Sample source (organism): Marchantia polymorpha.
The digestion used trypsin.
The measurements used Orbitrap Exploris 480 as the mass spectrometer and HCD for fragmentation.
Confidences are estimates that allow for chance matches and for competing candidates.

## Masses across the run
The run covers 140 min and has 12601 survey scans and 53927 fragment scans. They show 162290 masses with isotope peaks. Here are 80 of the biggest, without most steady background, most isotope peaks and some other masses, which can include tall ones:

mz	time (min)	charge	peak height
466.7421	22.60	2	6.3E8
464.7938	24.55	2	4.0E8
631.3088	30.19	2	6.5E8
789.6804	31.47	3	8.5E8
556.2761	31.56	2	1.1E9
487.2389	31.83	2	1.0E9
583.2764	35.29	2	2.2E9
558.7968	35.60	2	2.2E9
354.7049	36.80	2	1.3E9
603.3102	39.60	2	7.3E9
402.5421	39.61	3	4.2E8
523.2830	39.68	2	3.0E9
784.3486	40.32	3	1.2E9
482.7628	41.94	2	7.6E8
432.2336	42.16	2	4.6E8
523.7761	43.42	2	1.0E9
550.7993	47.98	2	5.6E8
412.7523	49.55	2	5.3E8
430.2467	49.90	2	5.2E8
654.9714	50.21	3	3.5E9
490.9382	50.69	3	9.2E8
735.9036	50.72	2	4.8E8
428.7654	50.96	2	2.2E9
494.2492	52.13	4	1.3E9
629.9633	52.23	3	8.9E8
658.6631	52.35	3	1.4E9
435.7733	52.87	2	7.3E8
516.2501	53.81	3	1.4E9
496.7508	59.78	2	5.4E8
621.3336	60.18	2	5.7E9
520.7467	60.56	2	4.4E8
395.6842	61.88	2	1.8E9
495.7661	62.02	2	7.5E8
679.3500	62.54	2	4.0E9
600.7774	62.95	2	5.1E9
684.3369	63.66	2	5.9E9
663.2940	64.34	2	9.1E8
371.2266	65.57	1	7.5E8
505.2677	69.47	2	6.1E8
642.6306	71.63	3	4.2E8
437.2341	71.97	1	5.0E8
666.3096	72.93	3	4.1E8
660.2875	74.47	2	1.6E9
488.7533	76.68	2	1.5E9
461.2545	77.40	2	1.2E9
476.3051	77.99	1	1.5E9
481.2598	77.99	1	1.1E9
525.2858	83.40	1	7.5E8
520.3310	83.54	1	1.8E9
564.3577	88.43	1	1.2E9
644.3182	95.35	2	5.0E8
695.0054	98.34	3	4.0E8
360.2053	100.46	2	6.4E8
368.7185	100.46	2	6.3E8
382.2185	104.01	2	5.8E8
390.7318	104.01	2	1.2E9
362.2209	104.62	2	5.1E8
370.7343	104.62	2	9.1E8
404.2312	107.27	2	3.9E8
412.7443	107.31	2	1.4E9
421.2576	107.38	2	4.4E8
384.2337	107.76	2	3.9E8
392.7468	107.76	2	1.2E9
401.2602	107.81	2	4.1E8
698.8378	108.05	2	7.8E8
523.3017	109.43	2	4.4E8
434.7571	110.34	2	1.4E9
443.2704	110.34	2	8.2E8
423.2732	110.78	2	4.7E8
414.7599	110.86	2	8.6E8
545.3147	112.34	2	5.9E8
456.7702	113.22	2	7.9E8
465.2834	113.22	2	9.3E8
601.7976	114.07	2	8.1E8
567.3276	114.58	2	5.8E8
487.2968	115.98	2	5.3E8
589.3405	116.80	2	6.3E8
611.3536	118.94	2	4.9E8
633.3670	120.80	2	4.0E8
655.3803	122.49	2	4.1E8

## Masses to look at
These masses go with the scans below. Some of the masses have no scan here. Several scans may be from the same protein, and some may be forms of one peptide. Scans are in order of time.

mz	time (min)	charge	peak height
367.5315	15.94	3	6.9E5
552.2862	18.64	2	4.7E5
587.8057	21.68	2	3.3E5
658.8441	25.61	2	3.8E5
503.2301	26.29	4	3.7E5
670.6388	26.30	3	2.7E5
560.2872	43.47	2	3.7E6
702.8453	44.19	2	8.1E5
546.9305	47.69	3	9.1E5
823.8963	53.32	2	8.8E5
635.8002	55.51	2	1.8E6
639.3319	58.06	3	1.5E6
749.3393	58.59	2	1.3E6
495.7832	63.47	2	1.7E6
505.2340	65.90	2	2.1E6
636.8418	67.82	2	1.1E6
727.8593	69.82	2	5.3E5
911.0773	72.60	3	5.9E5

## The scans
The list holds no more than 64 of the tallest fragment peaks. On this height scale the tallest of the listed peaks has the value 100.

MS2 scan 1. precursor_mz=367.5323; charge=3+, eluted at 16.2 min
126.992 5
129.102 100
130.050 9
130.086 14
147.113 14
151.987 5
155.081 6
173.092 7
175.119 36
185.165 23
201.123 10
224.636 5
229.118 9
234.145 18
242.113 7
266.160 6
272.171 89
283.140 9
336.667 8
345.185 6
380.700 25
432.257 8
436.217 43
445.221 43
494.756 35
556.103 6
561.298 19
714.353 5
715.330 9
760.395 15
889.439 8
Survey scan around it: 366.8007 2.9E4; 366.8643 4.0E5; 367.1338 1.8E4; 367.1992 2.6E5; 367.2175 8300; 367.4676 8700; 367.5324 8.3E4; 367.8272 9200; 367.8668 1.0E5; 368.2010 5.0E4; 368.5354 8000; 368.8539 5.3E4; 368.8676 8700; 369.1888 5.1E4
Potential peptides: unidentified

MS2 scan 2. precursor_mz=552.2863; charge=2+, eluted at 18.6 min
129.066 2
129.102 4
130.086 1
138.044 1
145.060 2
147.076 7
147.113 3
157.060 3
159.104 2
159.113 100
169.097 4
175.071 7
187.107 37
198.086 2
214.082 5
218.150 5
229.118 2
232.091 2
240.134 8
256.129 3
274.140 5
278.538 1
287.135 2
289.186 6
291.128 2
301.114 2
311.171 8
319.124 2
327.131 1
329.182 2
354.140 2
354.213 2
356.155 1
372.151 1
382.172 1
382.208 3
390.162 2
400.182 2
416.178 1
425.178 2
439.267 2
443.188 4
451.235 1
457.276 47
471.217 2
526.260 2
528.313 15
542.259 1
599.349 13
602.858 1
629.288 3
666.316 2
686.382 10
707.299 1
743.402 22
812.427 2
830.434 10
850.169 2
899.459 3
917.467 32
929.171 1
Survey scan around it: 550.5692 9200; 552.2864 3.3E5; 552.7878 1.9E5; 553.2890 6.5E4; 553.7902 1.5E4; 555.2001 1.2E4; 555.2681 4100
Potential peptides:
* SVSSGSAAPAAAK (99%)
Peak labels: 129.102: y1-H2O, 130.086: y1-NH3, 145.060: int SG, 147.076: int SS-CO, 147.113: y1, 157.060: int SS-H2O, 159.113: a2, 169.097: b2-H2O, 175.071: int SS, 187.107: b2, 214.082: int SSG-H2O, 218.150: y2, 232.091: int SSG, 240.134: int AAP, 256.129: b3-H2O, 274.140: b3, 287.135: int GSAA, 289.186: y3, 311.171: int AAPA, 319.124: int SSGS, 400.182: b5-H2O, 457.276: y5, 528.313: y6, 599.349: y7, 629.288: b8-H2O, 686.382: y8, 743.402: y9, 812.427: y10-H2O, 830.434: y10, 899.459: y11-H2O, 917.467: y11

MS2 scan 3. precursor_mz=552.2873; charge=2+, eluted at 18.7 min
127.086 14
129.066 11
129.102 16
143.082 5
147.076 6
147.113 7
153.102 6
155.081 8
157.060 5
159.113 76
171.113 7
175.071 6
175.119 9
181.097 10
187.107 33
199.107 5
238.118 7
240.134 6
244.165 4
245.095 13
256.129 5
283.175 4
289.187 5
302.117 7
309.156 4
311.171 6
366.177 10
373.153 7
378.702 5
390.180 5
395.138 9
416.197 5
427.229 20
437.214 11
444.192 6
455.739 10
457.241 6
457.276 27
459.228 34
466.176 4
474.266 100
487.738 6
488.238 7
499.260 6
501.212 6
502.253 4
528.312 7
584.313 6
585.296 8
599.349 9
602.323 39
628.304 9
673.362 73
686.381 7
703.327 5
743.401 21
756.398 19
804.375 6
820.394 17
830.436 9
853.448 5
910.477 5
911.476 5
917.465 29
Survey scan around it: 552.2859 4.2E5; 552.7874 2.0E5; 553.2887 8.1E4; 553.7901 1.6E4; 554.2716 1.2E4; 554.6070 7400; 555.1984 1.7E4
The same precursor as scan 2 and at about the same time. Shared peaks include scan 2's y3, y5, y6, y7, y8, y9, y10 and y11.
Potential peptides:
* SVSSGSAAPAAAK (99%)
Peak labels: 129.102: y1-H2O, 147.113: y1, 159.113: a2, 187.107: b2, 240.134: int AAP, 256.129: b3-H2O, 289.187: y3, 311.171: int AAPA, 457.276: y5, 528.312: y6, 599.349: y7, 686.381: y8, 743.401: y9, 830.436: y10, 917.465: y11

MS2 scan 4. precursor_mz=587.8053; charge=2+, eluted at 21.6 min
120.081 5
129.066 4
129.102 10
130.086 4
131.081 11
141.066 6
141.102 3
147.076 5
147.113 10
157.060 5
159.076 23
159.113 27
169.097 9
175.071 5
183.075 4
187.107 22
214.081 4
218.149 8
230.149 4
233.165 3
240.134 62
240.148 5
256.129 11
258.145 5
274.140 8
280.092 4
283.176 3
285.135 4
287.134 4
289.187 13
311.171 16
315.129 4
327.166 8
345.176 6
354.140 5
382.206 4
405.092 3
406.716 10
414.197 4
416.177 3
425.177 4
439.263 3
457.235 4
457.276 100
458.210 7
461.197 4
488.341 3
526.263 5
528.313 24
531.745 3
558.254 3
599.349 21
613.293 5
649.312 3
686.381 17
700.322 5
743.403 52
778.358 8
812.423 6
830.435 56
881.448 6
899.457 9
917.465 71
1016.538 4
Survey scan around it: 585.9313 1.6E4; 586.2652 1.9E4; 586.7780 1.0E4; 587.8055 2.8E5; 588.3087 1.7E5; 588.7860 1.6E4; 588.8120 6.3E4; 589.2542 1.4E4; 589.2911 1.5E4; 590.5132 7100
Relative to scan 3, the neutral mass is about 71.04 Da heavier. The peaks in common include scan 3's y3, y5, y6, y7, y8, y9, y10 and y11. Moved by the same mass: that scan's b2 to 258.145 (b3 here).
Potential peptides:
* ASVSSGSAAPAAAK (99%)
Peak labels: 129.102: y1-H2O, 130.086: y1-NH3, 131.081: a2, 141.066: b2-H2O, 141.102: int AP-CO, 147.076: int SS-CO, 147.113: y1, 157.060: int SS-H2O, 159.076: b2, 159.113: int SV-CO, 169.097: int AP, 175.071: int SS, 187.107: int SV, 218.149: y2, 230.149: a3, 240.134: b3-H2O, 256.129: int SVS-H2O, 258.145: b3, 274.140: int SVS, 287.134: int GSAA, 289.187: y3, 311.171: int AAPA, 327.166: b4-H2O, 345.176: b4, 406.716: y10-H2O++, 414.197: b5-H2O, 457.276: y5, 528.313: y6, 558.254: b7-H2O, 599.349: y7, 686.381: y8, 700.322: b9-H2O, 743.403: y9, 812.423: y10-H2O, 830.435: y10, 899.457: y11-H2O, 917.465: y11, 1016.538: y12

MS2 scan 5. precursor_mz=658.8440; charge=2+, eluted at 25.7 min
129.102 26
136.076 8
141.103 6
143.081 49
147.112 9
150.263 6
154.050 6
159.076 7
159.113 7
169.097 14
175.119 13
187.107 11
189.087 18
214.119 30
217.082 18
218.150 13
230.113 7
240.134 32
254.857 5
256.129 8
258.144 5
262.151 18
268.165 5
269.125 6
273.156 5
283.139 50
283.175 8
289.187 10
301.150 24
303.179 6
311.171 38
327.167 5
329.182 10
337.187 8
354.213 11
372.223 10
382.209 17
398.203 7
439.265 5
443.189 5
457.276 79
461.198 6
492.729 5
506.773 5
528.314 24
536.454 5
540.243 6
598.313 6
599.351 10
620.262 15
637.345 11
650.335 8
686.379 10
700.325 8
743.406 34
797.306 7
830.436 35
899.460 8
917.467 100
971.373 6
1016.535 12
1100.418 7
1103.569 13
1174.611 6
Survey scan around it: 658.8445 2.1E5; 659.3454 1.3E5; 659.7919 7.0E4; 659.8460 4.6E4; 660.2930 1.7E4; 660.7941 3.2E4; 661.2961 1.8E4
Relative to scan 4, the neutral mass is about 142.08 Da heavier. The peaks in common include scan 4's y5, y6, y7, y8, y9, y10, y11 and y12. Moved by the same mass: scan 4's b2 to 301.150 (b4 here).
Potential peptides:
* AAASVSSGSAAPAAAK (99%)
Peak labels: 129.102: y1-H2O, 141.103: int AP-CO, 143.081: b2, 147.112: y1, 159.076: int AS, 159.113: int SV-CO, 169.097: int AP, 187.107: int SV, 214.119: b3, 218.150: y2, 230.113: int AAS, 240.134: int AAP, 258.144: int ASV, 273.156: a4, 283.139: b4-H2O, 289.187: y3, 301.150: b4, 311.171: int AAPA, 327.167: int SAAP, 329.182: int AASV, 382.209: b5-H2O, 457.276: y5, 528.314: y6, 599.351: y7, 650.335: precursor-NH3++, 686.379: y8, 700.325: b9-H2O, 743.406: y9, 830.436: y10, 899.460: y11-H2O, 917.467: y11, 1016.535: y12, 1103.569: y13, 1174.611: y14

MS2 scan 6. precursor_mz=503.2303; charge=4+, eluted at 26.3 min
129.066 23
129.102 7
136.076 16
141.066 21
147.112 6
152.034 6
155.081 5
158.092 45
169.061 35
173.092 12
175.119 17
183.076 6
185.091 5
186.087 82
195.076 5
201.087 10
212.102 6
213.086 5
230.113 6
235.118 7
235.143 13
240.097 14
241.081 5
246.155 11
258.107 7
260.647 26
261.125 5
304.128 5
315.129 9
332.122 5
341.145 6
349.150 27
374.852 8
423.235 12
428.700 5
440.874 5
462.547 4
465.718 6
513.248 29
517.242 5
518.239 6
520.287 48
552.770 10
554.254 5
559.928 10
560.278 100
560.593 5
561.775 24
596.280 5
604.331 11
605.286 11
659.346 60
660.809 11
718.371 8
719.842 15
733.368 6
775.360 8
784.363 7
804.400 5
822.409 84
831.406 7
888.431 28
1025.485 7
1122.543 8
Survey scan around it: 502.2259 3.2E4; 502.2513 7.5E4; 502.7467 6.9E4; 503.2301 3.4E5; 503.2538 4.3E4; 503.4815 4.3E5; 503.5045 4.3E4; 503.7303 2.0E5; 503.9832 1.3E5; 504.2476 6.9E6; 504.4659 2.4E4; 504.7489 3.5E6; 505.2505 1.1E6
Potential peptides:
* NAEQETQSPHGSSHPFTR (99%)
Peak labels: 158.092: a2, 169.061: b2-NH3, 173.092: int AE-CO, 175.119: y1, 183.076: int AE-H2O, 185.091: int SP, 186.087: b2, 201.087: int AE, 212.102: int TQ-H2O, 230.113: int TQ, 235.118: int PH, 240.097: int EQ-H2O, 258.107: int EQ, 260.647: y4++, 315.129: b3, 374.852: y10+++, 423.235: y3, 513.248: y9++, 520.287: y4, 552.770: y10-H2O++, 561.775: y10++, 596.280: y11-H2O++, 605.286: y11++, 660.809: y12-NH3++, 719.842: y13++, 775.360: y14-H2O++, 784.363: y14++, 831.406: y7, 888.431: y8, 1025.485: y9, 1122.543: y10

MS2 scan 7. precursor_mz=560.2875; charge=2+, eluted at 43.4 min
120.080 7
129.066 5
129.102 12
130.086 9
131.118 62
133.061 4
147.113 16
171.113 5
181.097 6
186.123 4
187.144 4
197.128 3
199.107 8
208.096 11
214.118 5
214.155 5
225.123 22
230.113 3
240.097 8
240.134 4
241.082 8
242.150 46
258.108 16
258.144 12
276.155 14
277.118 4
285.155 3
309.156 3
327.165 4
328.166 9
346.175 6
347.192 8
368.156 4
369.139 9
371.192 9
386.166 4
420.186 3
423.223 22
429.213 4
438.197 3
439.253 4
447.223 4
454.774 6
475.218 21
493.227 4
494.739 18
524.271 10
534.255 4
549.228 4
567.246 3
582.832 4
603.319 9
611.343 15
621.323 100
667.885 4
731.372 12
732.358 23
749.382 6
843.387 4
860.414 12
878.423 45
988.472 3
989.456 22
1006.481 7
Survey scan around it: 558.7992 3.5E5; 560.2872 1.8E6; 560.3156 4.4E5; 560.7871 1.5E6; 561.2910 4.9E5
Potential peptides:
* LQEQPTFEK (99%)
Peak labels: 120.080: imm F, 129.102: y1-H2O, 130.086: y1-NH3, 147.113: y1, 171.113: int PT-CO, 181.097: int PT-H2O, 199.107: int PT, 214.155: a2, 225.123: b2-NH3, 230.113: int QE-CO, 240.097: int QE-H2O, 242.150: b2, 258.108: int QE, 258.144: y2-H2O, 276.155: y2, 277.118: int FE, 309.156: int QPT-H2O, 327.165: int QPT, 328.166: int PTF-H2O, 346.175: int PTF, 368.156: int QEQ-H2O, 371.192: b3, 386.166: int QEQ, 423.223: y3, 475.218: int PTFE, 494.739: y8-H2O++, 524.271: y4, 603.319: y5-H2O, 621.323: y5, 731.372: y6-H2O, 732.358: y6-NH3, 749.382: y6, 860.414: y7-H2O, 878.423: y7, 988.472: y8-H2O, 989.456: y8-NH3, 1006.481: y8

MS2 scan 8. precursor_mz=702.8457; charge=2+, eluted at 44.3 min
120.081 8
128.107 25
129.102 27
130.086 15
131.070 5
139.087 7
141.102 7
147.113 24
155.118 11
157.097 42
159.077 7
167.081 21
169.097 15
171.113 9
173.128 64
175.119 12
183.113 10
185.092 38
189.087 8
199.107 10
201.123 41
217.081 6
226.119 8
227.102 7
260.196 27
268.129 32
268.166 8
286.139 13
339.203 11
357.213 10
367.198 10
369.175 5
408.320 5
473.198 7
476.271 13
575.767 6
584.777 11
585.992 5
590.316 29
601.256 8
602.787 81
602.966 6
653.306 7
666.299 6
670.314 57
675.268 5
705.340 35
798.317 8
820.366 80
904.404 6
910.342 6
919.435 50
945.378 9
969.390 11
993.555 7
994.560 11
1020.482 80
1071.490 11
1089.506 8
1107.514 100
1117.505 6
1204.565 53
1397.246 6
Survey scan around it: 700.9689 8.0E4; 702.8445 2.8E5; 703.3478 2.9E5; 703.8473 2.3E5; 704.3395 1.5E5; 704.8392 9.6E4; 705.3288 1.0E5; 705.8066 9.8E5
Potential peptides:
* VTPSTVDDNSELK (99%)
Peak labels: 129.102: y1-H2O, 130.086: y1-NH3, 147.113: y1, 157.097: int PS-CO, 167.081: int PS-H2O, 171.113: int TP-CO, 173.128: a2, 183.113: b2-H2O, 185.092: int PS, 189.087: int ST, 199.107: int TP, 201.123: b2, 217.081: int SE, 260.196: y2, 268.129: int TPS-H2O, 286.139: int TPS, 367.198: b4-H2O, 476.271: y4, 590.316: y5, 602.787: y11++, 653.306: y12++, 705.340: y6, 820.366: y7, 919.435: y8, 1020.482: y9, 1089.506: y10-H2O, 1107.514: y10, 1204.565: y11

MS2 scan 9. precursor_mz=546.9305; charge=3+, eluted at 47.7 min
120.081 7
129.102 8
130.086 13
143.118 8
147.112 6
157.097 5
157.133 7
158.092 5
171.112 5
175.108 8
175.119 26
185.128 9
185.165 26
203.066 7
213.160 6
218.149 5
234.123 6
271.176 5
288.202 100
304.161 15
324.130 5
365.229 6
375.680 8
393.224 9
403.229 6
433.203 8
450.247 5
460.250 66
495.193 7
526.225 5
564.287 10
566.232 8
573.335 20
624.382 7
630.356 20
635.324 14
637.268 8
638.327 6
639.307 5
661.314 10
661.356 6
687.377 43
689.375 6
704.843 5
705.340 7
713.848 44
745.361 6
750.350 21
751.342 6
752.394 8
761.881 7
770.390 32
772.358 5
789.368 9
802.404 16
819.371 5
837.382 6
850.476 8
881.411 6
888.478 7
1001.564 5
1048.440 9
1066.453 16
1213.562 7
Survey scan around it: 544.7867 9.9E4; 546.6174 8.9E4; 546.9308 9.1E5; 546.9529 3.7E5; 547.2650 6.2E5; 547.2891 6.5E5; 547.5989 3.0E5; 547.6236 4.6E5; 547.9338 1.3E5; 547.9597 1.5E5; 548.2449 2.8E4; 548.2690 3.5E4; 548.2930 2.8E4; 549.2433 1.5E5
Potential peptides:
* LAAHGGGADSDGGLGDLR (99%)
Peak labels: 143.118: int GL-CO, 157.133: a2, 158.092: y1-NH3, 171.112: int GL, 175.119: y1, 185.128: b2, 203.066: int DS, 271.176: y2-NH3, 288.202: y2, 365.229: a4, 375.680: b9++, 393.224: b4, 403.229: y3, 450.247: b5, 460.250: y4, 564.287: b7, 573.335: y5, 630.356: y6, 635.324: b8, 687.377: y7, 750.350: b9, 802.404: y8, 819.371: b10-H2O, 837.382: b10, 1048.440: b13-H2O, 1066.453: b13
Likely co-fragmented peptide: VLGRPTPEQDIEER [z=3] - 213.160: b2, 304.161: y2, 433.203: y3, 624.382: b6, 661.314: y5, 789.368: y6, 850.476: b8, 1213.562: y10

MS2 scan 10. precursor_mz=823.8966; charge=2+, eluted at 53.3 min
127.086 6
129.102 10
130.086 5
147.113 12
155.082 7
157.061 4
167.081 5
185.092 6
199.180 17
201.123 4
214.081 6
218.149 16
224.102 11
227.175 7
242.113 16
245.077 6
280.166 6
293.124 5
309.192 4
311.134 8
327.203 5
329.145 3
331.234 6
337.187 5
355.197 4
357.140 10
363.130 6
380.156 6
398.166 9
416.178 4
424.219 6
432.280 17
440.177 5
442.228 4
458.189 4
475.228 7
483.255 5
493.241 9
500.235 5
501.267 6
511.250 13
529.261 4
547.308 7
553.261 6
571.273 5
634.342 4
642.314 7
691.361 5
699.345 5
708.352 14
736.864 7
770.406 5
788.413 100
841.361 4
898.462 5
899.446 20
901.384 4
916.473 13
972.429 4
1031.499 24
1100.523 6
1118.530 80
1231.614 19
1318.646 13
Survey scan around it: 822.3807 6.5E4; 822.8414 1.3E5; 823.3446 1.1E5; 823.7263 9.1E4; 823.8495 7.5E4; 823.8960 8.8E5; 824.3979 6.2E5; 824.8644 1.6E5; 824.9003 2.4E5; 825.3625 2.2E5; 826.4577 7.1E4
Potential peptides:
* SSGPSLSDQPGSDTLAK (99%)
Peak labels: 127.086: int GP-CO, 129.102: y1-H2O, 130.086: y1-NH3, 147.113: y1, 155.082: int GP, 157.061: b2-H2O, 167.081: int PS-H2O, 185.092: int PS, 201.123: y2-NH3, 214.081: b3-H2O, 218.149: y2, 224.102: int SGP-H2O, 242.113: int SGP, 311.134: b4-H2O, 329.145: b4, 331.234: y3, 355.197: int GPSL, 357.140: int PGSD, 398.166: b5-H2O, 416.178: b5, 432.280: y4, 458.189: int PGSDT, 500.235: int PSLSD, 501.267: a6, 511.250: b6-H2O, 529.261: b6, 547.308: y5, 571.273: int PGSDTL, 634.342: y6, 691.361: y7, 699.345: y14-H2O++, 708.352: y14++, 736.864: y15++, 770.406: y8-H2O, 788.413: y8, 841.361: b9-H2O, 898.462: y9-H2O, 899.446: y9-NH3, 916.473: y9, 1031.499: y10, 1100.523: y11-H2O, 1118.530: y11, 1231.614: y12, 1318.646: y13

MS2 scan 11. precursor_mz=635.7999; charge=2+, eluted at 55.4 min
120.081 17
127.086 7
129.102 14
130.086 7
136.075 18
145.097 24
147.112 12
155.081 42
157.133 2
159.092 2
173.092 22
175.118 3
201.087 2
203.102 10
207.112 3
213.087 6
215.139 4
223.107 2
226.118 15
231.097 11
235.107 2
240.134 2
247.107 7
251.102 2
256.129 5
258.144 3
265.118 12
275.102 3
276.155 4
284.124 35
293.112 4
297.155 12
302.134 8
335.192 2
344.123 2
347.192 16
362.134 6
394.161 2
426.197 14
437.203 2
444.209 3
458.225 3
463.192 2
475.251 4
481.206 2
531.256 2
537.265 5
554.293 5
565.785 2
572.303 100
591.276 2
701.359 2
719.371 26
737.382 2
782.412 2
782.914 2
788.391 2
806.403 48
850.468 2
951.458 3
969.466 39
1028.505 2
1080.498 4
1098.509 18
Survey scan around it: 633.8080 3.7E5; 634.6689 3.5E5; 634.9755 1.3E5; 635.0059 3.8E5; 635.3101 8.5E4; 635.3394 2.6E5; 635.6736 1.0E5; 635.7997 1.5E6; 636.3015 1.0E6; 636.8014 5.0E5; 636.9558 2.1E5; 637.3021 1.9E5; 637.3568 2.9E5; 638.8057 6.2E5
Potential peptides:
* ATEYSFPQAEK (99%)
Peak labels: 120.081: imm F, 129.102: y1-H2O, 130.086: y1-NH3, 136.075: imm Y, 145.097: a2, 147.112: y1, 155.081: b2-H2O, 173.092: b2, 201.087: int AE, 203.102: int TE-CO, 207.112: int SF-CO, 213.087: int TE-H2O, 223.107: int YS-CO, 226.118: int PQ, 231.097: int TE, 235.107: int SF, 251.102: int YS, 258.144: y2-H2O, 265.118: int EY-CO, 275.102: int EY-H2O, 276.155: y2, 284.124: b3-H2O, 293.112: int EY, 297.155: int PQA, 302.134: b3, 347.192: y3, 394.161: int TEY, 426.197: int PQAE, 458.225: y4-NH3, 475.251: y4, 554.293: y5-H2O, 572.303: y5, 591.276: y10-H2O++, 701.359: y6-H2O, 719.371: y6, 788.391: y7-H2O, 806.403: y7, 951.458: y8-H2O, 969.466: y8, 1080.498: y9-H2O, 1098.509: y9

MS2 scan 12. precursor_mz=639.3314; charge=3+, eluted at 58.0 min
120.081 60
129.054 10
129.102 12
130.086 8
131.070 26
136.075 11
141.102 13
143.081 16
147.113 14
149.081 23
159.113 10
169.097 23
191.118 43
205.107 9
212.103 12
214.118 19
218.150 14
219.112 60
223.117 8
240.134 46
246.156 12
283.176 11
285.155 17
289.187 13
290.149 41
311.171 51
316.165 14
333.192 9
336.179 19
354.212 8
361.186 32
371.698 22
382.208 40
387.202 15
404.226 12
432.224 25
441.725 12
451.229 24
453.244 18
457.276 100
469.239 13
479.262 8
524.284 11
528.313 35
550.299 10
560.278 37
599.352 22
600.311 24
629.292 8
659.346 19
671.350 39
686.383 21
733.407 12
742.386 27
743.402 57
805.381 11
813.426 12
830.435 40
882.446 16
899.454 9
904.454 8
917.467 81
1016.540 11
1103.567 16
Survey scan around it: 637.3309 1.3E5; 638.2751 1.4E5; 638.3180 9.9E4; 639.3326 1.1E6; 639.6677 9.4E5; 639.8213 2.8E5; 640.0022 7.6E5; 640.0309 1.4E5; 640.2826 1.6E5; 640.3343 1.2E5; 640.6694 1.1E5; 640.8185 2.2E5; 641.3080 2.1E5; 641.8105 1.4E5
Compared with scan 5, the neutral mass is about 599.30 Da heavier. Recurring here: that scan's y6, y7, y8, y9, y10, y11, y12 and y13. Moved by the same mass: scan 5's b2 to 742.386 (b9 here), b3 to 813.426 (b10 here).
Potential peptides:
* FAAAAPAAAASVSSGSAAPAAAK (99%)
Peak labels: 120.081: imm F, 129.102: y1-H2O, 130.086: y1-NH3, 141.102: int AP-CO, 143.081: int AA, 147.113: y1, 169.097: int AP, 191.118: a2, 214.118: int AAA, 218.150: y2, 219.112: b2, 240.134: int AAP, 285.155: int AAAA, 289.187: y3, 290.149: b3, 311.171: int AAAP, 333.192: a4, 361.186: b4, 382.208: int PAAAA, 404.226: a5, 432.224: b5, 457.276: y5, 469.239: int PAAAAS, 528.313: y6, 599.352: y7, 600.311: b7, 671.350: b8, 686.383: y8, 742.386: b9, 743.402: y9, 813.426: b10, 830.435: y10, 882.446: b11-H2O, 899.454: y11-H2O, 917.467: y11, 1016.540: y12, 1103.567: y13

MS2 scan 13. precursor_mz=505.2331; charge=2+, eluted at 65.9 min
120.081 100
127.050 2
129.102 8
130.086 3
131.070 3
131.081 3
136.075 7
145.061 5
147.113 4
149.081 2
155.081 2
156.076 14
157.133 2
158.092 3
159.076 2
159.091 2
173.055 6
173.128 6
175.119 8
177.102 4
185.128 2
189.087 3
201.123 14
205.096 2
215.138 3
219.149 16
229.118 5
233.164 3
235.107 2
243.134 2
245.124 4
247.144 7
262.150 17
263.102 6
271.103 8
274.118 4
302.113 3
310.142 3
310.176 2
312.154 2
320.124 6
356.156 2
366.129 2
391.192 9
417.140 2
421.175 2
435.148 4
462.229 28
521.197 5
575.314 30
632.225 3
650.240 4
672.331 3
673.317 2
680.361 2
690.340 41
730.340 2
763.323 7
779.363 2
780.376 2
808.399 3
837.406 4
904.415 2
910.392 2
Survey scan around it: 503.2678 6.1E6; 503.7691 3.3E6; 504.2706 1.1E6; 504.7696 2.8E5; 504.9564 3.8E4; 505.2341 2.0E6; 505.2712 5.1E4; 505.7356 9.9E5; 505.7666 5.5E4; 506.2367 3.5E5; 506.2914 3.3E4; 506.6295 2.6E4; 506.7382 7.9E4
Potential peptides:
* DGFDLAESR (98%)
Peak labels: 120.081: imm F, 145.061: a2, 157.133: int LA-CO, 158.092: y1-NH3, 173.055: b2, 175.119: y1, 177.102: int GF-CO, 185.128: int LA, 201.123: int DL-CO, 205.096: int GF, 229.118: int DL, 235.107: int FD-CO, 245.124: y2-NH3, 262.150: y2, 263.102: int FD, 302.113: b3-H2O, 320.124: b3, 391.192: y3, 417.140: b4-H2O, 435.148: b4, 462.229: y4, 575.314: y5, 672.331: y6-H2O, 673.317: y6-NH3, 690.340: y6, 837.406: y7

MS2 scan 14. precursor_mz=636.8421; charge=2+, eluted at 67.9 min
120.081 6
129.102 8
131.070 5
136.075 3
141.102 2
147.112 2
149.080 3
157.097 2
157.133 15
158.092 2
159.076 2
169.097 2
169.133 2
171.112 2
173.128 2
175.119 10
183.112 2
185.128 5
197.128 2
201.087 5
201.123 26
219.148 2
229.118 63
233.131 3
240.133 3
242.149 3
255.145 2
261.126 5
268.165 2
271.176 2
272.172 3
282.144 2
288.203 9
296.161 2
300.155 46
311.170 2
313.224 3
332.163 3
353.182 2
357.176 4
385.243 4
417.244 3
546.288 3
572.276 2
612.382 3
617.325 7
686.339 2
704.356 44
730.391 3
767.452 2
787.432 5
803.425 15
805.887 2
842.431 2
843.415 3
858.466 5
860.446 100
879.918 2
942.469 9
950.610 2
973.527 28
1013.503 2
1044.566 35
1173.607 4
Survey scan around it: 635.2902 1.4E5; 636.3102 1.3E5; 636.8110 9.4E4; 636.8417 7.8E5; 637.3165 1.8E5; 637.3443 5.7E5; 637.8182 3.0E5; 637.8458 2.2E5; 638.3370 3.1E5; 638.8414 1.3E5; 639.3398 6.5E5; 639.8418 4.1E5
Potential peptides:
* VEAIGVSAEELR (99%)
Peak labels: 129.102: int GV-CO, 157.097: int GV, 157.133: int AI-CO, 158.092: y1-NH3, 159.076: int SA, 171.112: int IG, 175.119: y1, 185.128: int AI, 201.087: int EA, 201.123: a2, 229.118: b2, 242.149: int AIG, 271.176: y2-NH3, 282.144: b3-H2O, 288.203: y2, 300.155: b3, 417.244: y3, 546.288: y4, 617.325: y5, 704.356: y6, 803.425: y7, 842.431: y8-H2O, 843.415: y8-NH3, 860.446: y8, 973.527: y9, 1044.566: y10, 1173.607: y11

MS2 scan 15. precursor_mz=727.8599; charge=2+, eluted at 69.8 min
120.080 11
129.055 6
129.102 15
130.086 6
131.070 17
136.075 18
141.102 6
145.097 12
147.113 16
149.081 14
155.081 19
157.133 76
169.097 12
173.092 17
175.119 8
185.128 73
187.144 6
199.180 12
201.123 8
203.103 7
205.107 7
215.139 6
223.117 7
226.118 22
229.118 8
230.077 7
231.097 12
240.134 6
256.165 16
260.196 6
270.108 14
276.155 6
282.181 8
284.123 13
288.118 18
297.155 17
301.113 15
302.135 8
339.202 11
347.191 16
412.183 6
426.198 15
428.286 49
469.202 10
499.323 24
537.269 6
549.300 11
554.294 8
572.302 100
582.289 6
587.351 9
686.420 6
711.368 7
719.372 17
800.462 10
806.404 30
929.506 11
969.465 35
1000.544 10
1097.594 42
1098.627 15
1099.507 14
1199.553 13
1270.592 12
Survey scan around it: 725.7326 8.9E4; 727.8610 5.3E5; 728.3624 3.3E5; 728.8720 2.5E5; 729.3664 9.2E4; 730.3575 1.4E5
Relative to scan 11, the neutral mass is about 184.12 Da heavier. Shared peaks include scan 11's y1, y2, y3, y5, y6, y7 and y8.
Potential peptides:
* ALATEYSFPQAEK (99%)
Peak labels: 120.080: imm F, 129.102: y1-H2O, 130.086: y1-NH3, 136.075: imm Y, 145.097: int AT-CO, 147.113: y1, 155.081: int AT-H2O, 157.133: a2, 173.092: int AT, 185.128: b2, 203.103: int TE-CO, 226.118: int PQ, 231.097: int TE, 256.165: b3, 276.155: y2, 284.123: int ATE-H2O, 297.155: int PQA, 302.135: int ATE, 339.202: b4-H2O, 347.191: y3, 426.198: int PQAE, 554.294: y5-H2O, 572.302: y5, 719.372: y6, 806.404: y7, 969.465: y8, 1199.553: y10, 1270.592: y11

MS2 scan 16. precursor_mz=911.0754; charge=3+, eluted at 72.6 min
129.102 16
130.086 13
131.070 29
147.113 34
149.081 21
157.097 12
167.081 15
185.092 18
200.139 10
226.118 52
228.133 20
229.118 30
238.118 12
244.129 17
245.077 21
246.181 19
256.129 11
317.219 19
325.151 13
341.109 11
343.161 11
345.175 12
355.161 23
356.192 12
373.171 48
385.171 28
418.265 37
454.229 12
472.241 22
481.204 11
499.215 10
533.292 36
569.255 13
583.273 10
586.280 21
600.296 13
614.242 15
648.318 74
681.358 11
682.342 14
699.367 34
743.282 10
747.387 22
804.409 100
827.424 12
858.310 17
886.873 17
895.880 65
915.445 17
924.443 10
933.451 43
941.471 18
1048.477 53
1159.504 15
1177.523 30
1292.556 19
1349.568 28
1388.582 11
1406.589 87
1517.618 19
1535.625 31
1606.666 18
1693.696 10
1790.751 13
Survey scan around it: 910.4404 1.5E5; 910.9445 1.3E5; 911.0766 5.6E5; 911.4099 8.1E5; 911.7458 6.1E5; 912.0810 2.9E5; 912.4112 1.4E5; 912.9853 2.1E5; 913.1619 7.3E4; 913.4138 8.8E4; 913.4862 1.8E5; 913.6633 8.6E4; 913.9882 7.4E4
Potential peptides:
* GSVEVNIGANPSAEGGDEDEGVDDTAVK (99%)
Peak labels: 129.102: y1-H2O, 130.086: y1-NH3, 147.113: y1, 157.097: int GV, 167.081: int PS-H2O, 185.092: int PS, 200.139: int NI-CO, 226.118: b3-H2O, 228.133: int NI, 229.118: int VE, 238.118: int PSA-H2O, 244.129: b3, 245.077: int DE, 246.181: y2, 256.129: int PSA, 317.219: y3, 325.151: int EVN-H2O, 343.161: int EVN, 345.175: a4, 355.161: b4-H2O, 356.192: int NIGA, 373.171: b4, 385.171: int PSAE, 418.265: y4, 454.229: b5-H2O, 472.241: b5, 499.215: int PSAEGG, 533.292: y5, 569.255: b6-NH3, 586.280: b6, 648.318: y6, 681.358: b7-H2O, 682.342: b7-NH3, 699.367: b7, 747.387: y7, 804.409: y8, 827.424: b9, 886.873: y18-H2O++, 895.880: y18++, 915.445: y9-H2O, 924.443: b10-NH3, 933.451: y9, 941.471: b10, 1048.477: y10, 1159.504: y11-H2O, 1177.523: y11, 1292.556: y12, 1349.568: y13, 1388.582: y14-H2O, 1406.589: y14, 1517.618: y15-H2O, 1535.625: y15, 1606.666: y16, 1693.696: y17, 1790.751: y18

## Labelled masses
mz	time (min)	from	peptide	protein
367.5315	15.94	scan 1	no label	-
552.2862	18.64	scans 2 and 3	SVSSGSAAPAAAK	60S acidic ribosomal protein P0 (A0AAF6AM25)
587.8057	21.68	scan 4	ASVSSGSAAPAAAK	60S acidic ribosomal protein P0 (A0AAF6AM25)
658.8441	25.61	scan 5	AAASVSSGSAAPAAAK	60S acidic ribosomal protein P0 (A0AAF6AM25)
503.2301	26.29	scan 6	NAEQETQSPHGSSHPFTR	Spirrig (A0A1L7B5G3)
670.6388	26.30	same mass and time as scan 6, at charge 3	NAEQETQSPHGSSHPFTR	Spirrig (A0A1L7B5G3)
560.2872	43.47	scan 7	LQEQPTFEK	TCTP domain-containing protein (A0A176WN70)
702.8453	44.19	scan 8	VTPSTVDDNSELK	Spirrig (A0A1L7B5G3)
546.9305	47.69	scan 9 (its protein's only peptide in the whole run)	LAAHGGGADSDGGLGDLR	G domain-containing protein (A0A176VCC6) (rests on one peptide)
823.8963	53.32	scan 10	SSGPSLSDQPGSDTLAK	DUF4110 domain-containing protein (A0AAF6ASZ0)
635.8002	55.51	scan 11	ATEYSFPQAEK	60S acidic ribosomal protein P0 (A0AAF6AM25)
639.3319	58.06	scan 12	FAAAAPAAAASVSSGSAAPAAAK	60S acidic ribosomal protein P0 (A0AAF6AM25)
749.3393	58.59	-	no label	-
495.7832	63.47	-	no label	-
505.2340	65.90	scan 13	DGFDLAESR	DUF4110 domain-containing protein (A0AAF6ASZ0)
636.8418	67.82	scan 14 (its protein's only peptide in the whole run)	VEAIGVSAEELR	Glabrous enhancer-binding protein-like DBD domain-containing protein (A0A176VIK9) (rests on one peptide)
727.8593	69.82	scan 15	ALATEYSFPQAEK	60S acidic ribosomal protein P0 (A0AAF6AM25)
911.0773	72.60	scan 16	GSVEVNIGANPSAEGGDEDEGVDDTAVK	TCTP domain-containing protein (A0A176WN70)

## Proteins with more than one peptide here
- Scans 2, 3, 4, 5, 11, 12 and 15: 6 peptides of 60S acidic ribosomal protein P0 (Mp_1g06170, A0AAF6AM25). These scans cover residues 255-267 and 278-300 of its 322 residues.
- Scans 6 and 8: 2 peptides of Spirrig (A0A1L7B5G3). These scans cover residues 241-253 and 3740-3757 of its 3765 residues.
- Scans 7 and 16: 2 peptides of TCTP domain-containing protein (AXG93_1658s1020, A0A176WN70). These scans cover residues 39-66 and 76-84 of its 150 residues.
- Scans 10 and 13: 2 peptides of DUF4110 domain-containing protein (Mp_1g22040, A0AAF6ASZ0). These scans cover residues 366-382 and 599-607 of its 652 residues.